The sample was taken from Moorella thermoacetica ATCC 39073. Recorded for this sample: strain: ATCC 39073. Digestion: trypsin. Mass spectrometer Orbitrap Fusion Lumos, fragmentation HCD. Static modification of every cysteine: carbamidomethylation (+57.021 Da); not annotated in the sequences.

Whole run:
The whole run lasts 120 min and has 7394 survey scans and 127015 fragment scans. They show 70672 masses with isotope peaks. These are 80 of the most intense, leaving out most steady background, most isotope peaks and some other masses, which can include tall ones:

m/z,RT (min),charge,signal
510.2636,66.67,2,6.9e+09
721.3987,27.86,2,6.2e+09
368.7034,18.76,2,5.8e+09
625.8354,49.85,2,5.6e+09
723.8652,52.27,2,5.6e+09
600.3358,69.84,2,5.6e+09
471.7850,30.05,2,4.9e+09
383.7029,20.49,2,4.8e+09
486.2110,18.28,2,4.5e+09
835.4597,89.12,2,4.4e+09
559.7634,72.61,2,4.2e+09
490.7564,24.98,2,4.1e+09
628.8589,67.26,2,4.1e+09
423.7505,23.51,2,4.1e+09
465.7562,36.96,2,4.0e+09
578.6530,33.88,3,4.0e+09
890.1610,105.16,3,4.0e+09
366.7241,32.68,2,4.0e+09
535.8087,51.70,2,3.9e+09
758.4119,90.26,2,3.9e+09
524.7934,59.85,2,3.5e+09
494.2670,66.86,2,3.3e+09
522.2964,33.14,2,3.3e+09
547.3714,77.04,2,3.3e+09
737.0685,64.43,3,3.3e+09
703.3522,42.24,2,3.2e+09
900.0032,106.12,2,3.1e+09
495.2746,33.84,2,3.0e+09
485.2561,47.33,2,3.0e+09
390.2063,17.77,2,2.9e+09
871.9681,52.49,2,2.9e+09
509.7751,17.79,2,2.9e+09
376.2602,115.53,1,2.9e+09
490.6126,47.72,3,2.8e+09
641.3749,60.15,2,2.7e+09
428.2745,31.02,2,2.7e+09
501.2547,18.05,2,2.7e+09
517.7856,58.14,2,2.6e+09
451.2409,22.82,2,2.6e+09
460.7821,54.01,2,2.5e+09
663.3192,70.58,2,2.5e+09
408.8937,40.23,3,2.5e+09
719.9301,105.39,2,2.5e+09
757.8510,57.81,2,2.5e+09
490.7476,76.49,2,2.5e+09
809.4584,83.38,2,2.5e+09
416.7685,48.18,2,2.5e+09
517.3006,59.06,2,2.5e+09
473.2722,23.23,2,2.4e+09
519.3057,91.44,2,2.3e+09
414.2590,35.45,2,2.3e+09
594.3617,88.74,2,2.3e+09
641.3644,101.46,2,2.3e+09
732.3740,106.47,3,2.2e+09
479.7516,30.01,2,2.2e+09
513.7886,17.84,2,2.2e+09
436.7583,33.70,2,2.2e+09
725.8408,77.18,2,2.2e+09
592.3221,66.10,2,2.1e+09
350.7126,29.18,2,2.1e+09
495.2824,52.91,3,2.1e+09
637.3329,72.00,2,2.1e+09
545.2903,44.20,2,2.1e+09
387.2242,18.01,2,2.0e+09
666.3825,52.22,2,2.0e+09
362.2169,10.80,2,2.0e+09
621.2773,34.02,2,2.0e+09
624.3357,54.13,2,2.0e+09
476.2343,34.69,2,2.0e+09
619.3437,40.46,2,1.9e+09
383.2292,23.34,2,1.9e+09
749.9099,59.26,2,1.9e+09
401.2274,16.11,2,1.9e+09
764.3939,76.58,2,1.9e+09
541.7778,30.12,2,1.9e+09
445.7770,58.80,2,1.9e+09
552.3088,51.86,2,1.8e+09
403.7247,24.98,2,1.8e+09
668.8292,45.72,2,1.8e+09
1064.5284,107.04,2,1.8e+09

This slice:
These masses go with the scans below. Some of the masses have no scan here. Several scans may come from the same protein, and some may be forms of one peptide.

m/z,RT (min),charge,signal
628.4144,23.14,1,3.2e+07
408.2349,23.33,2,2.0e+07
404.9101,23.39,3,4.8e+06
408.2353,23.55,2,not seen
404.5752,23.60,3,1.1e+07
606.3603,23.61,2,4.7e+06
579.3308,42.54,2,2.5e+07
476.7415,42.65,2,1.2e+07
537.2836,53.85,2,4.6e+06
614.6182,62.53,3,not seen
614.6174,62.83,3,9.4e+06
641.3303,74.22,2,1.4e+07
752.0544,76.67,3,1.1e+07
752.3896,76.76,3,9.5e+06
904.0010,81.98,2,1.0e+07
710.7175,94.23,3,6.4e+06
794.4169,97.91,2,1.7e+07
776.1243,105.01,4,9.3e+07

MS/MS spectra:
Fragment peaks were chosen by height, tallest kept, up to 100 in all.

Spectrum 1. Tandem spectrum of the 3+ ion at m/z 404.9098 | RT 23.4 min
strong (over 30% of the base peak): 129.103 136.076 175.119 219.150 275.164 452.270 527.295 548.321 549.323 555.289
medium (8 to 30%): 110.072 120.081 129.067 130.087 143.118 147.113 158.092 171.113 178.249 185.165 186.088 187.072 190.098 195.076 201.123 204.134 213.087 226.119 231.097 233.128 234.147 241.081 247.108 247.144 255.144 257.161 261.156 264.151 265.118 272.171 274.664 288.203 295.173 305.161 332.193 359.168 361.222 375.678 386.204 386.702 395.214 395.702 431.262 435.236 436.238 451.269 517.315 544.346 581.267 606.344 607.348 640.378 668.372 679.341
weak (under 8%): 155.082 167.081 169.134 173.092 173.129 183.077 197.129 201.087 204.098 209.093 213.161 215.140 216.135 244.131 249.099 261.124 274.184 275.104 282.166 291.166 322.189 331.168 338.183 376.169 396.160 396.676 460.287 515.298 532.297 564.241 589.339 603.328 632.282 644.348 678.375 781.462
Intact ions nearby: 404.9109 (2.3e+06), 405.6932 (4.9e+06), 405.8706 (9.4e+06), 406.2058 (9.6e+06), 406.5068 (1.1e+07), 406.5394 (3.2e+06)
Interpretation: SDRPVILVANK isolated at M+1
Estimated confidence: confident
Fragment ions: y1-H2O = 129.103, y1-NH3 = 130.087, y1 = 147.113, y4++ = 216.135, y2-NH3 = 244.131, y2 = 261.156, y3 = 332.193, b3 = 359.168, y4 = 431.262, a5 = 527.295, y5 = 544.346, b5 = 555.289, a6 = 640.378, b6 = 668.372, b7 = 781.462

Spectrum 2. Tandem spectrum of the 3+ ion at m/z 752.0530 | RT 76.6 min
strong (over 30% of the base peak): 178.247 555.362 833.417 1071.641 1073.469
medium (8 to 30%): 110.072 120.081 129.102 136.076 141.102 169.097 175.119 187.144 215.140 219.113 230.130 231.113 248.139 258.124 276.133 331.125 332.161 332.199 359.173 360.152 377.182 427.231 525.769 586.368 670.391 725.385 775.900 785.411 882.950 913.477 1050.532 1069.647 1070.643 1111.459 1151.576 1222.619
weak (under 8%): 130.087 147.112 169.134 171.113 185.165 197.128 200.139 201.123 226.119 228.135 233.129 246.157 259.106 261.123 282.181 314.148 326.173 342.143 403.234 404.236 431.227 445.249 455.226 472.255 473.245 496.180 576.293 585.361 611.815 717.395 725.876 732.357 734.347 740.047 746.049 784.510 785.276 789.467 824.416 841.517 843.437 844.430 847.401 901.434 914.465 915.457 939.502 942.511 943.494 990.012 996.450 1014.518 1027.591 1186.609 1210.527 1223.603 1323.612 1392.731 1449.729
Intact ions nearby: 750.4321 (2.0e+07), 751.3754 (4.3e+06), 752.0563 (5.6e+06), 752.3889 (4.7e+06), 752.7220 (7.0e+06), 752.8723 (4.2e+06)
Interpretation: QFTLVDTGGIATHQDDPLVAR
Estimated confidence: confident
Fragment ions: imm. H = 110.072, imm. F = 120.081, internal GI = 171.113, y1 = 175.119, internal TL-CO = 187.144, internal TL-H2O = 197.128, internal TL = 215.140, internal GGI = 228.135, y2 = 246.157, a2 = 248.139, b2-H2O = 258.124, b2-NH3 = 259.106, b2 = 276.133, internal DPL = 326.173, internal DTGG = 331.125, b3-H2O = 359.173, b3-NH3 = 360.152, b3 = 377.182, b4-H2O = 472.255, b4-NH3 = 473.245, internal HQDD = 496.180, y9++ = 525.769, y5 = 555.362, y10++ = 576.293, y11++ = 611.815, y6 = 670.391, y14++ = 725.385, prec-H2O+++ = 746.049, y15++ = 775.900, y7 = 785.411, y16-H2O++ = 824.416, y16++ = 833.417, b8-H2O = 844.430, y17++ = 882.950, b9-H2O = 901.434, y8 = 913.477, y18++ = 939.502, y19++ = 990.012, b10-H2O = 1014.518, y9 = 1050.532, y10 = 1151.576, b12-H2O = 1186.609, y11 = 1222.619, y13 = 1392.731, y14 = 1449.729

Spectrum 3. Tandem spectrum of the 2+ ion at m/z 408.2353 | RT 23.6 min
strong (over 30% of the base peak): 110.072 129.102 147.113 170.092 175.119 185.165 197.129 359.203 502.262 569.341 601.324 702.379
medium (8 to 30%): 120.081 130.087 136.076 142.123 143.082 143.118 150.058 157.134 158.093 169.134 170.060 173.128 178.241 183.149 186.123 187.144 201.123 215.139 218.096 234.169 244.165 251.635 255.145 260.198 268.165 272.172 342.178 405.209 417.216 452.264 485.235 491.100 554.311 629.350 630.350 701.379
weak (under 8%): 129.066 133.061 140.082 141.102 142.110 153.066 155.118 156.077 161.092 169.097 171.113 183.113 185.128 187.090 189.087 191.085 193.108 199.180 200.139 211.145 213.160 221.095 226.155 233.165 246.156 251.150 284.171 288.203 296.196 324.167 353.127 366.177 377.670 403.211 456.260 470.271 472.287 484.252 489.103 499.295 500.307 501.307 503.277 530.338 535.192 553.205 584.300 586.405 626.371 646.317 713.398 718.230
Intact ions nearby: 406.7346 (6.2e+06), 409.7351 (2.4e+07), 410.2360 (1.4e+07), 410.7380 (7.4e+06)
Interpretation: ITVPTER
Estimated confidence: confident
Fragment ions: y1-NH3 = 158.093, y1 = 175.119, a2 = 187.144, b2-H2O = 197.129, b2 = 215.139, y4++ = 251.635, b3-H2O = 296.196, y3 = 405.209, y4-H2O = 484.252, y4-NH3 = 485.235, y4 = 502.262, y5-NH3 = 584.300, y5 = 601.324, y6 = 702.379

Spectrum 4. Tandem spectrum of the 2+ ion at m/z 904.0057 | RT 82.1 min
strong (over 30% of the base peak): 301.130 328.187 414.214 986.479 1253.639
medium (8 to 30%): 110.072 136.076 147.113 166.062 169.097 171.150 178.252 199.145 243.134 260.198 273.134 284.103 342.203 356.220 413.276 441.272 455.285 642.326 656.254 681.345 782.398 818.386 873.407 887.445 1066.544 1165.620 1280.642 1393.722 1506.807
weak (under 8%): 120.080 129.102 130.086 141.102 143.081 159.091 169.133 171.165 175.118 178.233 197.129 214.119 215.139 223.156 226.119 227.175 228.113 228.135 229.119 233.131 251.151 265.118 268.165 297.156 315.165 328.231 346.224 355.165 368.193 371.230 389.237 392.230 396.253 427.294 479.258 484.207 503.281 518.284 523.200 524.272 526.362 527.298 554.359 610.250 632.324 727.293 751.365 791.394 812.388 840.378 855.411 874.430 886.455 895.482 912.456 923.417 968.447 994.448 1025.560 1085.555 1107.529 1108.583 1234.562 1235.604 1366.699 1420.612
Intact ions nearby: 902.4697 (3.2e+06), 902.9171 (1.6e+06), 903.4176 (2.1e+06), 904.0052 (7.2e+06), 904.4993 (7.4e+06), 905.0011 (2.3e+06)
Interpretation: VVELLPAVPAGEEGDALK
Estimated confidence: probable
Fragment ions: y1-H2O = 129.102, y1-NH3 = 130.086, y1 = 147.113, a2 = 171.150, b2 = 199.145, internal PAG = 226.119, y2 = 260.198, internal PAV = 268.165, b3 = 328.187, internal VEL = 342.203, internal ELL = 356.220, a4 = 413.276, b4 = 441.272, internal VELL = 455.285, internal PAGEE = 484.207, y5 = 503.281, a5 = 526.362, b5 = 554.359, y6 = 632.324, y8 = 818.386, prec-NH3++ = 895.482, y10 = 986.479, y11 = 1085.555, y13 = 1253.639

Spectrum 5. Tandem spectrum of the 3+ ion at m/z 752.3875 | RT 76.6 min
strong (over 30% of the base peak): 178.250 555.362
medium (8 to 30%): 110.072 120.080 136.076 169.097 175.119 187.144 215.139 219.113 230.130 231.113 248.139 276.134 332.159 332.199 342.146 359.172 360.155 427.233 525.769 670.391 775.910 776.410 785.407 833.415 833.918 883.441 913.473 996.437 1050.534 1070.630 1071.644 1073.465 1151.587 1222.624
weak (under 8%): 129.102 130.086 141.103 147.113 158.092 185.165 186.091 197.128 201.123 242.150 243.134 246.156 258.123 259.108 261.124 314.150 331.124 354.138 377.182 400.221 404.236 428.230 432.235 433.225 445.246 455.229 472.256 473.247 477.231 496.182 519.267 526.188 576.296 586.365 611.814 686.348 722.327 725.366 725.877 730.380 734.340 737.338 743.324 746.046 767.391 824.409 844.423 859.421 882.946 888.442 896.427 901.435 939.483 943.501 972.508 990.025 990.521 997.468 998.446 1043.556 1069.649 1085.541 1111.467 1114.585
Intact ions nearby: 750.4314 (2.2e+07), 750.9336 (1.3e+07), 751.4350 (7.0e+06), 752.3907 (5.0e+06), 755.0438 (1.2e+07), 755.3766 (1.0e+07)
Interpretation: QFTLVDTGGIATHQDDPLVAR isolated at M+1
Estimated confidence: confident
Fragment ions: imm. H = 110.072, imm. F = 120.080, y1-NH3 = 158.092, y1 = 175.119, internal TL-CO = 187.144, internal TL-H2O = 197.128, internal TL = 215.139, internal GIA = 242.150, y2 = 246.156, a2 = 248.139, b2-H2O = 258.123, b2-NH3 = 259.108, b2 = 276.134, internal DTGG = 331.124, b3-H2O = 359.172, b3-NH3 = 360.155, b3 = 377.182, b4-H2O = 472.256, b4-NH3 = 473.247, internal HQDD = 496.182, y9++ = 525.769, y5 = 555.362, y10++ = 576.296, y11++ = 611.814, y6 = 670.391, b6-H2O = 686.348, y14++ = 725.366, prec-H2O+++ = 746.046, y7-H2O = 767.391, y15++ = 775.910, y15++ M+1 = 776.410, y7 = 785.407, y16-H2O++ = 824.409, y16++ = 833.415, y16++ M+1 = 833.918, b8-H2O = 844.423, y17++ = 882.946, y17++ M+1 = 883.441, b9-H2O = 901.435, y8 = 913.473, y18++ = 939.483, y19++ = 990.025, y19++ M+1 = 990.521, y9 = 1050.534, y10 = 1151.587, y11 = 1222.624

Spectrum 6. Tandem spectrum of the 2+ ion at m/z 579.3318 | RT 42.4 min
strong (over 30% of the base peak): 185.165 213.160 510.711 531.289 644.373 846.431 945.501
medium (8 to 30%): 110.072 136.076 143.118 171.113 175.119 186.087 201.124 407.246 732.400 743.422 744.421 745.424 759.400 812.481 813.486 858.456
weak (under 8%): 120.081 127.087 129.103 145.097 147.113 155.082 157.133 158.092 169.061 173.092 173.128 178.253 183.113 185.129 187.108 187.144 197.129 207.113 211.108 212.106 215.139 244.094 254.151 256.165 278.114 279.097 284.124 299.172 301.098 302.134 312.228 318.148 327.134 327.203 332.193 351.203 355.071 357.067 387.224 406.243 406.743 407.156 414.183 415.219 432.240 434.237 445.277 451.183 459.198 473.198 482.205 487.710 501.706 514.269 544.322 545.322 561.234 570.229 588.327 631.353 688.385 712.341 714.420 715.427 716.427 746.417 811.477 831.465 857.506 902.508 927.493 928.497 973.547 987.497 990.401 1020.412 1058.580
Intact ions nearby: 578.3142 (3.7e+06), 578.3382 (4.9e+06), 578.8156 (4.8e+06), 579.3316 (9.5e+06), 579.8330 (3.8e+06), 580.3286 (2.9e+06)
Interpretation: VIVSDLPGTTR
Estimated confidence: confident
Fragment ions: internal PG-CO = 127.087, internal PG = 155.082, y1-NH3 = 158.092, y1 = 175.119, a2 = 185.165, internal VS = 187.108, b2 = 213.160, internal VSD-H2O = 284.124, internal VSD = 302.134, b3 = 312.228, internal IVSD = 415.219, y4 = 434.237, y5 = 531.289, y6 = 644.373, y7 = 759.400, y8 = 846.431, y9-H2O = 927.493, y9-H2O M+1 = 928.497, y9 = 945.501, y10 = 1058.580

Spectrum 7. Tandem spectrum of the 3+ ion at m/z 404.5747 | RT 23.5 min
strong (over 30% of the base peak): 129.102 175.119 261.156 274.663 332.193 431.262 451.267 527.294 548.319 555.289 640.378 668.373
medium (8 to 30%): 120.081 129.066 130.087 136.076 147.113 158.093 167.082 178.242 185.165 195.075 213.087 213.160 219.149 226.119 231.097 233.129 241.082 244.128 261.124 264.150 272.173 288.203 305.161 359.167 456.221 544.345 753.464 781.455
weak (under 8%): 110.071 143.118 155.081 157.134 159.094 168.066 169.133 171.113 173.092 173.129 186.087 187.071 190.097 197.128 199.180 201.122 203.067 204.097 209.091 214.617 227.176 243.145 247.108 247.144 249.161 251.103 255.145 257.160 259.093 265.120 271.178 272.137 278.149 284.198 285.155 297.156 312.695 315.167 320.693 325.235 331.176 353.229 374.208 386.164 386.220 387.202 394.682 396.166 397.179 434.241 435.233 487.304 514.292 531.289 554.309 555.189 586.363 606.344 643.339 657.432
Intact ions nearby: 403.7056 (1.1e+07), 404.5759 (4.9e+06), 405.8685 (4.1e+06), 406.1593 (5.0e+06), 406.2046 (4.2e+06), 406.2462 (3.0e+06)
Interpretation: SDRPVILVANK
Estimated confidence: confident
Fragment ions: y1-H2O = 129.102, y1-NH3 = 130.087, y1 = 147.113, b2 = 203.067, y2-H2O = 243.145, y2-NH3 = 244.128, y2 = 261.156, b5++ = 278.149, internal LVA = 284.198, internal VAN = 285.155, y3-NH3 = 315.167, a3 = 331.176, y3 = 332.193, internal RPV = 353.229, b3 = 359.167, y4 = 431.262, b4 = 456.221, a5 = 527.294, y5 = 544.345, b5 = 555.289, a6 = 640.378, y6 = 657.432, b6 = 668.373, a7 = 753.464, b7 = 781.455

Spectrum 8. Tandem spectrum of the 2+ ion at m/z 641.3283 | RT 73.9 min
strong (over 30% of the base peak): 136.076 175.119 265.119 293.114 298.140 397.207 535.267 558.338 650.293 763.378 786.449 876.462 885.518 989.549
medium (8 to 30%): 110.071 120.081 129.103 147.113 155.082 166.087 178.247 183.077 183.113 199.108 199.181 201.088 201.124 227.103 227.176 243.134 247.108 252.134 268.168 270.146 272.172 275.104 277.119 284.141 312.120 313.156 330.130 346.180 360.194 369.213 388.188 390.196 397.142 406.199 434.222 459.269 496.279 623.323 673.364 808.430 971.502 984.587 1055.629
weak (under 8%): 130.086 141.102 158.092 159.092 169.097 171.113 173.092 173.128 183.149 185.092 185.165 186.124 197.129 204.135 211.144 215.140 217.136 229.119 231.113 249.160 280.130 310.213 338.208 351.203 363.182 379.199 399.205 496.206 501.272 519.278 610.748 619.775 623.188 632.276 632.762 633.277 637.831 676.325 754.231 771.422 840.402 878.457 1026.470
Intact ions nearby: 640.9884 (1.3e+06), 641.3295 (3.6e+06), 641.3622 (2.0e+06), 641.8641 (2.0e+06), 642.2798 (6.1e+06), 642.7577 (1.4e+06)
Interpretation: EYILIDTAGMR
Estimated confidence: confident
Fragment ions: imm. Y = 136.076, y1-NH3 = 158.092, y1 = 175.119, a2 = 265.119, b2-H2O = 275.104, b2 = 293.114, y3 = 363.182, b3-H2O = 388.188, b3 = 406.199, y4 = 434.222, b4-H2O = 501.272, b4 = 519.278, y5 = 535.267, y6 = 650.293, y7 = 763.378, y8 = 876.462, y9 = 989.549

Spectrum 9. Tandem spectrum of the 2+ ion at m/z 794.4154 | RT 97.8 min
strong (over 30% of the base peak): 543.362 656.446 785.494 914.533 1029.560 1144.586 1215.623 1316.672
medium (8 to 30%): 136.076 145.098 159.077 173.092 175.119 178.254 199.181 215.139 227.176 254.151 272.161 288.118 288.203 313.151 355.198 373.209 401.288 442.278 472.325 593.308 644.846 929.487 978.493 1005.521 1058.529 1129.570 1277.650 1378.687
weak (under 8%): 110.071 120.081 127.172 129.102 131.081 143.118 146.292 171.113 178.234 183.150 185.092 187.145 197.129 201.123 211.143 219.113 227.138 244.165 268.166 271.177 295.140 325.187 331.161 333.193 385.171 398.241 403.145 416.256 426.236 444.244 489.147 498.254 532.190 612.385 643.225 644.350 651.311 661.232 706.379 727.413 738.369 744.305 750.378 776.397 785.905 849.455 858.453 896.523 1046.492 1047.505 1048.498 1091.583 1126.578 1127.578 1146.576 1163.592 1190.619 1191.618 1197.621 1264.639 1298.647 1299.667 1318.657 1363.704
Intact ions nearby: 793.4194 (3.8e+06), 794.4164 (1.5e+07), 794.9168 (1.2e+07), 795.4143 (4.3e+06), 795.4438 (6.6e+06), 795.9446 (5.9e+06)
Interpretation: TGITADDEEIAALLR
Estimated confidence: confident
Fragment ions: a2 = 131.081, internal GI-CO = 143.118, internal TA-CO = 145.098, b2 = 159.077, internal GI = 171.113, internal TA = 173.092, y1 = 175.119, internal IT-CO = 187.145, internal IT-H2O = 197.129, internal LL-CO = 199.181, internal IT = 215.139, internal LL = 227.176, a3 = 244.165, b3-H2O = 254.151, y2-NH3 = 271.177, b3 = 272.161, internal TAD = 288.118, y2 = 288.203, b4-H2O = 355.198, b4 = 373.209, y3 = 401.288, internal TADD = 403.145, b5-H2O = 426.236, b5 = 444.244, y4 = 472.325, internal DDEE = 489.147, y5 = 543.362, y6 = 656.446, y13-H2O++ = 706.379, y7 = 785.494, prec-NH3++ = 785.905, y8-H2O = 896.523, y8 = 914.533, y9 = 1029.560, y10-H2O = 1126.578, y10 = 1144.586, y11-H2O = 1197.621, y11 = 1215.623, y12 = 1316.672
Probable co-eluting peptide: FAAGLAEAMDAVPGIR, 2+, precursor 794.91. Ions: b2 = 219.113, y4 = 442.278, y6 = 612.385, y7 = 727.413, y8 = 858.453, y9 = 929.487, y10 = 1058.529, y11 = 1129.570, y13 = 1299.667

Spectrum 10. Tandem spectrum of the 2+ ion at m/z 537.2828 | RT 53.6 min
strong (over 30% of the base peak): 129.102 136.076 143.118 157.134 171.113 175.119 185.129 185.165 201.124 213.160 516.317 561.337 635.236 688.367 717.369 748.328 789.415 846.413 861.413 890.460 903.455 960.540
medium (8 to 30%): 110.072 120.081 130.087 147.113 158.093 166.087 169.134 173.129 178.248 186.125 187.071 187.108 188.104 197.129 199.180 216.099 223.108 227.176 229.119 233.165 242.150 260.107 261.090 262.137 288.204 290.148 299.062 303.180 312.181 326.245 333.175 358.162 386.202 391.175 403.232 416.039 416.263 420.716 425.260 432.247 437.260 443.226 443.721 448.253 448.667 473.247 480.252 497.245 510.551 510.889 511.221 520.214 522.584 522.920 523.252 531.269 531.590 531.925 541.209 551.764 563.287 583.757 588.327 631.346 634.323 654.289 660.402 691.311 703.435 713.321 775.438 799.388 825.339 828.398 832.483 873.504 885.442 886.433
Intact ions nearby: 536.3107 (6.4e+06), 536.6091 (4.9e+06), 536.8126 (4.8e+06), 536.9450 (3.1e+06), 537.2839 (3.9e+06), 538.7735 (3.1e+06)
Interpretation: GLNTGDLLDR
Estimated confidence: confident
Fragment ions: a2 = 143.118, y1-NH3 = 158.093, b2 = 171.113, y1 = 175.119, y2 = 290.148, b4 = 386.202, y3 = 403.232, b5 = 443.226, y8-NH3++ = 443.721, y4 = 516.317, y5 = 631.346, y6 = 688.367, y7 = 789.415, y8-H2O = 885.442, y8-NH3 = 886.433, y8 = 903.455

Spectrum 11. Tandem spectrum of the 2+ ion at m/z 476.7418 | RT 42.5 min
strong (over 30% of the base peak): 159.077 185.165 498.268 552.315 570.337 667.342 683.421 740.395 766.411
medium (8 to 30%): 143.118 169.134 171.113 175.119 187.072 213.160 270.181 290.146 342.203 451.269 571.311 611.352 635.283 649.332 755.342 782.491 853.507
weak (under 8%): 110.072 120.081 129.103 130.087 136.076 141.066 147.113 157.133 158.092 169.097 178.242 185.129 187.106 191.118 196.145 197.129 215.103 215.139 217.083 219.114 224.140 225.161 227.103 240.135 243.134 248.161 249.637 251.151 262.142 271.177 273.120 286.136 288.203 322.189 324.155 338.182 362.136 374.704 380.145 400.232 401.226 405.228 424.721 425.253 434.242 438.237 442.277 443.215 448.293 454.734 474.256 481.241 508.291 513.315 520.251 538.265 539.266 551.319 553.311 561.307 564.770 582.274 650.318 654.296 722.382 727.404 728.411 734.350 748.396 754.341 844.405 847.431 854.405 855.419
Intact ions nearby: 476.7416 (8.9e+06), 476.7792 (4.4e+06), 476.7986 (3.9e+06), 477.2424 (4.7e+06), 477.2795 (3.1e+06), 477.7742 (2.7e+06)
Interpretation: DAVDTYIR
Estimated confidence: confident
Fragment ions: imm. Y = 136.076, y1-NH3 = 158.092, a2 = 159.077, y1 = 175.119, b2 = 187.072, y2-NH3 = 271.177, y2 = 288.203, internal DTY-H2O = 362.136, y6-H2O++ = 374.704, internal DTY = 380.145, y3-NH3 = 434.242, y3 = 451.269, y4 = 552.315, y5-H2O = 649.332, y5-NH3 = 650.318, y5 = 667.342, y6-H2O = 748.396, y6 = 766.411
Probable co-eluting peptide: VAVLGAGPIR, 2+, precursor 476.80. Ions: b2 = 171.113, b3 = 270.181, y4 = 442.277, y5 = 513.315, y6 = 570.337, y7 = 683.421, y8 = 782.491

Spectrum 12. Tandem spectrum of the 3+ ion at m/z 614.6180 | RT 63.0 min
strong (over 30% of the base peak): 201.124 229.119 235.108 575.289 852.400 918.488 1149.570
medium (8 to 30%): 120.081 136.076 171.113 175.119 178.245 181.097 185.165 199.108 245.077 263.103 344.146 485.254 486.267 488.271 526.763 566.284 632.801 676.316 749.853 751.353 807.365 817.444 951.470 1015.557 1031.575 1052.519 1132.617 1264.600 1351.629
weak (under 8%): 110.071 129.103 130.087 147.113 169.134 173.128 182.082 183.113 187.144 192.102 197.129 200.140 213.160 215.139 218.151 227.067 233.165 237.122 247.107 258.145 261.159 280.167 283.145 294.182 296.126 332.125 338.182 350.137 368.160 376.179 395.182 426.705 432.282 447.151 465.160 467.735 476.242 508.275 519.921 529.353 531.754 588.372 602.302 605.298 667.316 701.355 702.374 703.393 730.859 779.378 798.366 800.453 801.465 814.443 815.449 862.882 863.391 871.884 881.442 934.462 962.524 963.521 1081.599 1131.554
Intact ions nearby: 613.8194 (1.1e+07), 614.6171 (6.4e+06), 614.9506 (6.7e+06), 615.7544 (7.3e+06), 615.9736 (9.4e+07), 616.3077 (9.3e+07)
Interpretation: VEDFSDPTVTHEFYR
Estimated confidence: confident
Fragment ions: imm. H = 110.071, imm. F = 120.081, imm. Y = 136.076, internal PT-CO = 171.113, y1 = 175.119, internal PT-H2O = 181.097, internal PT = 199.108, a2 = 201.124, internal ED-H2O = 227.067, b2 = 229.119, internal FS = 235.108, internal ED = 245.077, internal DF = 263.103, internal DFS-H2O = 332.125, y2 = 338.182, b3 = 344.146, internal DFS = 350.137, y5++ = 376.179, y6++ = 426.705, internal DFSD = 465.160, y7++ = 476.242, y3 = 485.254, y8++ = 526.763, y9-H2O++ = 566.284, y9++ = 575.289, y10++ = 632.801, y11-H2O++ = 667.316, y11++ = 676.316, y12++ = 749.853, y5 = 751.353, y13-H2O++ = 798.366, y13++ = 807.365, y6 = 852.400, y14-H2O++ = 862.882, y14++ = 871.884, y7 = 951.470, y8 = 1052.519, y9-H2O = 1131.554, y9 = 1149.570, y10 = 1264.600, y11 = 1351.629

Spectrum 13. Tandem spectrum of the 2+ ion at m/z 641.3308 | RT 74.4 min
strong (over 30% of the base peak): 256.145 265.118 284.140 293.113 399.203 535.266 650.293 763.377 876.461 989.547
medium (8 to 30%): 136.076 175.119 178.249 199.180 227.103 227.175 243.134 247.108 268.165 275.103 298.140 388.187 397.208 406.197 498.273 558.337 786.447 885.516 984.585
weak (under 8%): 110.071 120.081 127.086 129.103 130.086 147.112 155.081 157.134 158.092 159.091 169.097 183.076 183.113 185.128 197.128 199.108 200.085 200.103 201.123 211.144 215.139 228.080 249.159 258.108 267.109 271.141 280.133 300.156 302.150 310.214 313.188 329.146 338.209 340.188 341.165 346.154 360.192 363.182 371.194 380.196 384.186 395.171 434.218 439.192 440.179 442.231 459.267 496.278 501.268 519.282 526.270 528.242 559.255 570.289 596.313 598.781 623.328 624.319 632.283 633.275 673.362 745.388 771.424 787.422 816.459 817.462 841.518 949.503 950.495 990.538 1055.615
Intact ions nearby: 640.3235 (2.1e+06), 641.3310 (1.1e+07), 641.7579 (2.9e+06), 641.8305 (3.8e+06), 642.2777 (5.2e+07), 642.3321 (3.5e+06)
The same precursor as scan 8 and at about the same time. Shared peaks include that scan's y1, y3, y4, y5, y6, y7, y8 and y9.
Interpretation: EYILIDTAGMR
Estimated confidence: confident
Fragment ions: imm. Y = 136.076, y1-NH3 = 158.092, y1 = 175.119, internal IL-CO = 199.180, internal IL = 227.175, a2 = 265.118, b2-H2O = 275.103, b2 = 293.113, y3-NH3 = 346.154, y3 = 363.182, b3-H2O = 388.187, b3 = 406.197, y4 = 434.218, b4-H2O = 501.268, b4 = 519.282, y5 = 535.266, y6-H2O = 632.283, y6 = 650.293, y7 = 763.377, y8 = 876.461, y9 = 989.547

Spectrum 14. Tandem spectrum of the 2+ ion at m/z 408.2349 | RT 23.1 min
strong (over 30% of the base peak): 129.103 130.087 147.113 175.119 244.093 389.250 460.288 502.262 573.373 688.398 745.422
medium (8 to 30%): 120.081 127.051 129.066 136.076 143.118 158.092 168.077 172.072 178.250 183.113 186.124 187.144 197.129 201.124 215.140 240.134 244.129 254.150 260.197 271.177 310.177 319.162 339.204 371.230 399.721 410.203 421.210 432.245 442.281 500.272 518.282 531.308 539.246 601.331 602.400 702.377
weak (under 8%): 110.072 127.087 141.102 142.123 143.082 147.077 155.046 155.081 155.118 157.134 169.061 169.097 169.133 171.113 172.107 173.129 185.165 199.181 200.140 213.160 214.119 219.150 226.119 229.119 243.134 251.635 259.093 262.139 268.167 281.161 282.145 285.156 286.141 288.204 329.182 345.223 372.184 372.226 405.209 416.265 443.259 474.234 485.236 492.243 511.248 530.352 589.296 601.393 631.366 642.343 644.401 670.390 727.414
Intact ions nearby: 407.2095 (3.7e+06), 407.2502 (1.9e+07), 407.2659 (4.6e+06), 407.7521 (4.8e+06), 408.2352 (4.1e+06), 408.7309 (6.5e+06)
Same precursor as scan 3 and at about the same time. Shared peaks include that scan's b2, y1, y3, y4, y4++, y5 and y6.
Interpretation: ITVPTER
Estimated confidence: probable
Fragment ions: y1-NH3 = 158.092, y1 = 175.119, a2 = 187.144, b2-H2O = 197.129, b2 = 215.140, y4++ = 251.635, prec-NH3++ = 399.721, y3 = 405.209, y4-NH3 = 485.236, y4 = 502.262, y5 = 601.331, y6 = 702.377
Probable co-eluting peptide: AGDLATIR, 2+, precursor 408.73. Ions: b2 = 129.066, b3 = 244.093, y2 = 288.204, y3 = 389.250, y4 = 460.288, y5 = 573.373, b7 = 642.343, y6 = 688.398, y7 = 745.422

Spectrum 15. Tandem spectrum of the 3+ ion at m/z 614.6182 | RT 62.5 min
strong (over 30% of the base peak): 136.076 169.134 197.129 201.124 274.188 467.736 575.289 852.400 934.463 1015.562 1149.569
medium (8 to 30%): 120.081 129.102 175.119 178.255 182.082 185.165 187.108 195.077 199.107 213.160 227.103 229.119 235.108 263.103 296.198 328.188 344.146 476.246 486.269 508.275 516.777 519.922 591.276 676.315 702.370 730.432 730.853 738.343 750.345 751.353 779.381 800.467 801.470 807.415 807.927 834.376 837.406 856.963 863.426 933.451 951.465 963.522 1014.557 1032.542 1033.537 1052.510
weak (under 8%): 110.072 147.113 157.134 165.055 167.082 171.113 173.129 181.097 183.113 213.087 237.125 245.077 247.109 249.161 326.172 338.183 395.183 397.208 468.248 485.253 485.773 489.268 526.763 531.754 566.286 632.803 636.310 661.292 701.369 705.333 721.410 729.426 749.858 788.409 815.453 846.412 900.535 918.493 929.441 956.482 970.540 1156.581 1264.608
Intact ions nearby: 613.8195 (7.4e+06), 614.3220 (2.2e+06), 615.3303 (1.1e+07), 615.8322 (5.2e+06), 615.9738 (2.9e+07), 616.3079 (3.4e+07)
The same precursor as scan 12. Shared peaks include scan 12's y8, y8++, y9, y9++, y10, y10++, y11++ and y12++.
Interpretation: VEDFSDPTVTHEFYR
Estimated confidence: confident
Fragment ions: imm. H = 110.072, imm. F = 120.081, imm. Y = 136.076, y1 = 175.119, a2 = 201.124, b2 = 229.119, y2 = 338.183, b3 = 344.146, y3 = 485.253, y8++ = 526.763, y9-H2O++ = 566.286, y9++ = 575.289, y10++ = 632.803, y11++ = 676.315, y12++ = 749.858, y5 = 751.353, y6 = 852.400, y7-H2O = 933.451, y7 = 951.465, y8 = 1052.510, y9 = 1149.569, y10 = 1264.608
Probable co-eluting peptide: LVDVAQDVIVR, 2+, precursor 613.86. Ions: b2 = 213.160, y2 = 274.188, b3 = 328.188, y6 = 729.426, y7 = 800.467, y9 = 1014.557

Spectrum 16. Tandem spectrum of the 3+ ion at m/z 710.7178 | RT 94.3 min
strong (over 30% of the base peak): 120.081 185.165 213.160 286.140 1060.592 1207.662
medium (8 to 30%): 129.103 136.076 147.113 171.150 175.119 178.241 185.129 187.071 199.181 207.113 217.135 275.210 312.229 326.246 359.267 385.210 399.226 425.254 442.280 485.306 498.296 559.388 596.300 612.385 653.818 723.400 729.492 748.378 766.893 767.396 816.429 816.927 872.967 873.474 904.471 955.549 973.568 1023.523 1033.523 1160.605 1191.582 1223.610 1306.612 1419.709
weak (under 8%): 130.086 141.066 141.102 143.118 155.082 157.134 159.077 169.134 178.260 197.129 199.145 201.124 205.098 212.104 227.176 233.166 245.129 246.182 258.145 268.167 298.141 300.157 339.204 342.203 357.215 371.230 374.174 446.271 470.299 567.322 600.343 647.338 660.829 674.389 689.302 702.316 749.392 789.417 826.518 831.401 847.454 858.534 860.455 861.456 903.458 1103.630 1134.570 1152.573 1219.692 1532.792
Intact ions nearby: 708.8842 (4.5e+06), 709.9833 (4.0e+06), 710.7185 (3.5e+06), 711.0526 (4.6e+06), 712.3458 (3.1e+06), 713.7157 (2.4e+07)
Interpretation: ADVVLVILDGTEGVTEQDKK isolated at M+1
Estimated confidence: confident
Fragment ions: y1-H2O = 129.103, y1-NH3 = 130.086, y1 = 147.113, a2 = 159.077, b2 = 187.071, a3 = 258.145, y2 = 275.210, b3 = 286.140, internal VVL = 312.229, internal LVI = 326.246, internal ILD = 342.203, a4 = 357.215, b4 = 385.210, internal ILDG = 399.226, a5 = 470.299, b5 = 498.296, y11++ = 596.300, y5 = 647.338, y12++ = 653.818, y6 = 748.378, y14++ = 766.893, y14++ M+1 = 767.396, y15++ = 816.429, y15++ M+1 = 816.927, y7 = 847.454, y16++ = 872.967, y16++ M+1 = 873.474, y8 = 904.471, y9 = 1033.523, y10 = 1134.570, y11 = 1191.582, b12-H2O = 1207.662, y12 = 1306.612, y13 = 1419.709, y14 = 1532.792

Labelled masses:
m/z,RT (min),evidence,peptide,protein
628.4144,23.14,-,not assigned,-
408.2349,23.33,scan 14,ITVPTER,der
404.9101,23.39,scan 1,SDRPVILVANK isolated at M+1,der
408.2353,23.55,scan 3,ITVPTER,der
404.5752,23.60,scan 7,SDRPVILVANK,der
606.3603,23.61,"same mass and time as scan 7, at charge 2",SDRPVILVANK,der
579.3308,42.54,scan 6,VIVSDLPGTTR,der
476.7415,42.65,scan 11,DAVDTYIR,der
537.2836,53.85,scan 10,GLNTGDLLDR,der
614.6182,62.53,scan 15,VEDFSDPTVTHEFYR,der
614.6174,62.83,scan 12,VEDFSDPTVTHEFYR,der
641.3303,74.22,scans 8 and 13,EYILIDTAGMR,der
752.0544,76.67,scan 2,QFTLVDTGGIATHQDDPLVAR,der
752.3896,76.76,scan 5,QFTLVDTGGIATHQDDPLVAR isolated at M+1,der
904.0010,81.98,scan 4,VVELLPAVPAGEEGDALK,der
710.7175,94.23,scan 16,ADVVLVILDGTEGVTEQDKK isolated at M+1,der
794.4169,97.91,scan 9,TGITADDEEIAALLR,der
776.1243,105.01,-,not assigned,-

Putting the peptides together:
- Scans 1, 2, 3, 4, 5, 6, 7, 8, 9, 10, 11, 12, 13, 14, 15 and 16: 11 peptides of GTPase Der (der, Q2RIV4). These scans cover residues 52-72, 95-109, 111-136, 150-177, 201-219, 224-234, 239-245 and 258-277 of its 438 residues.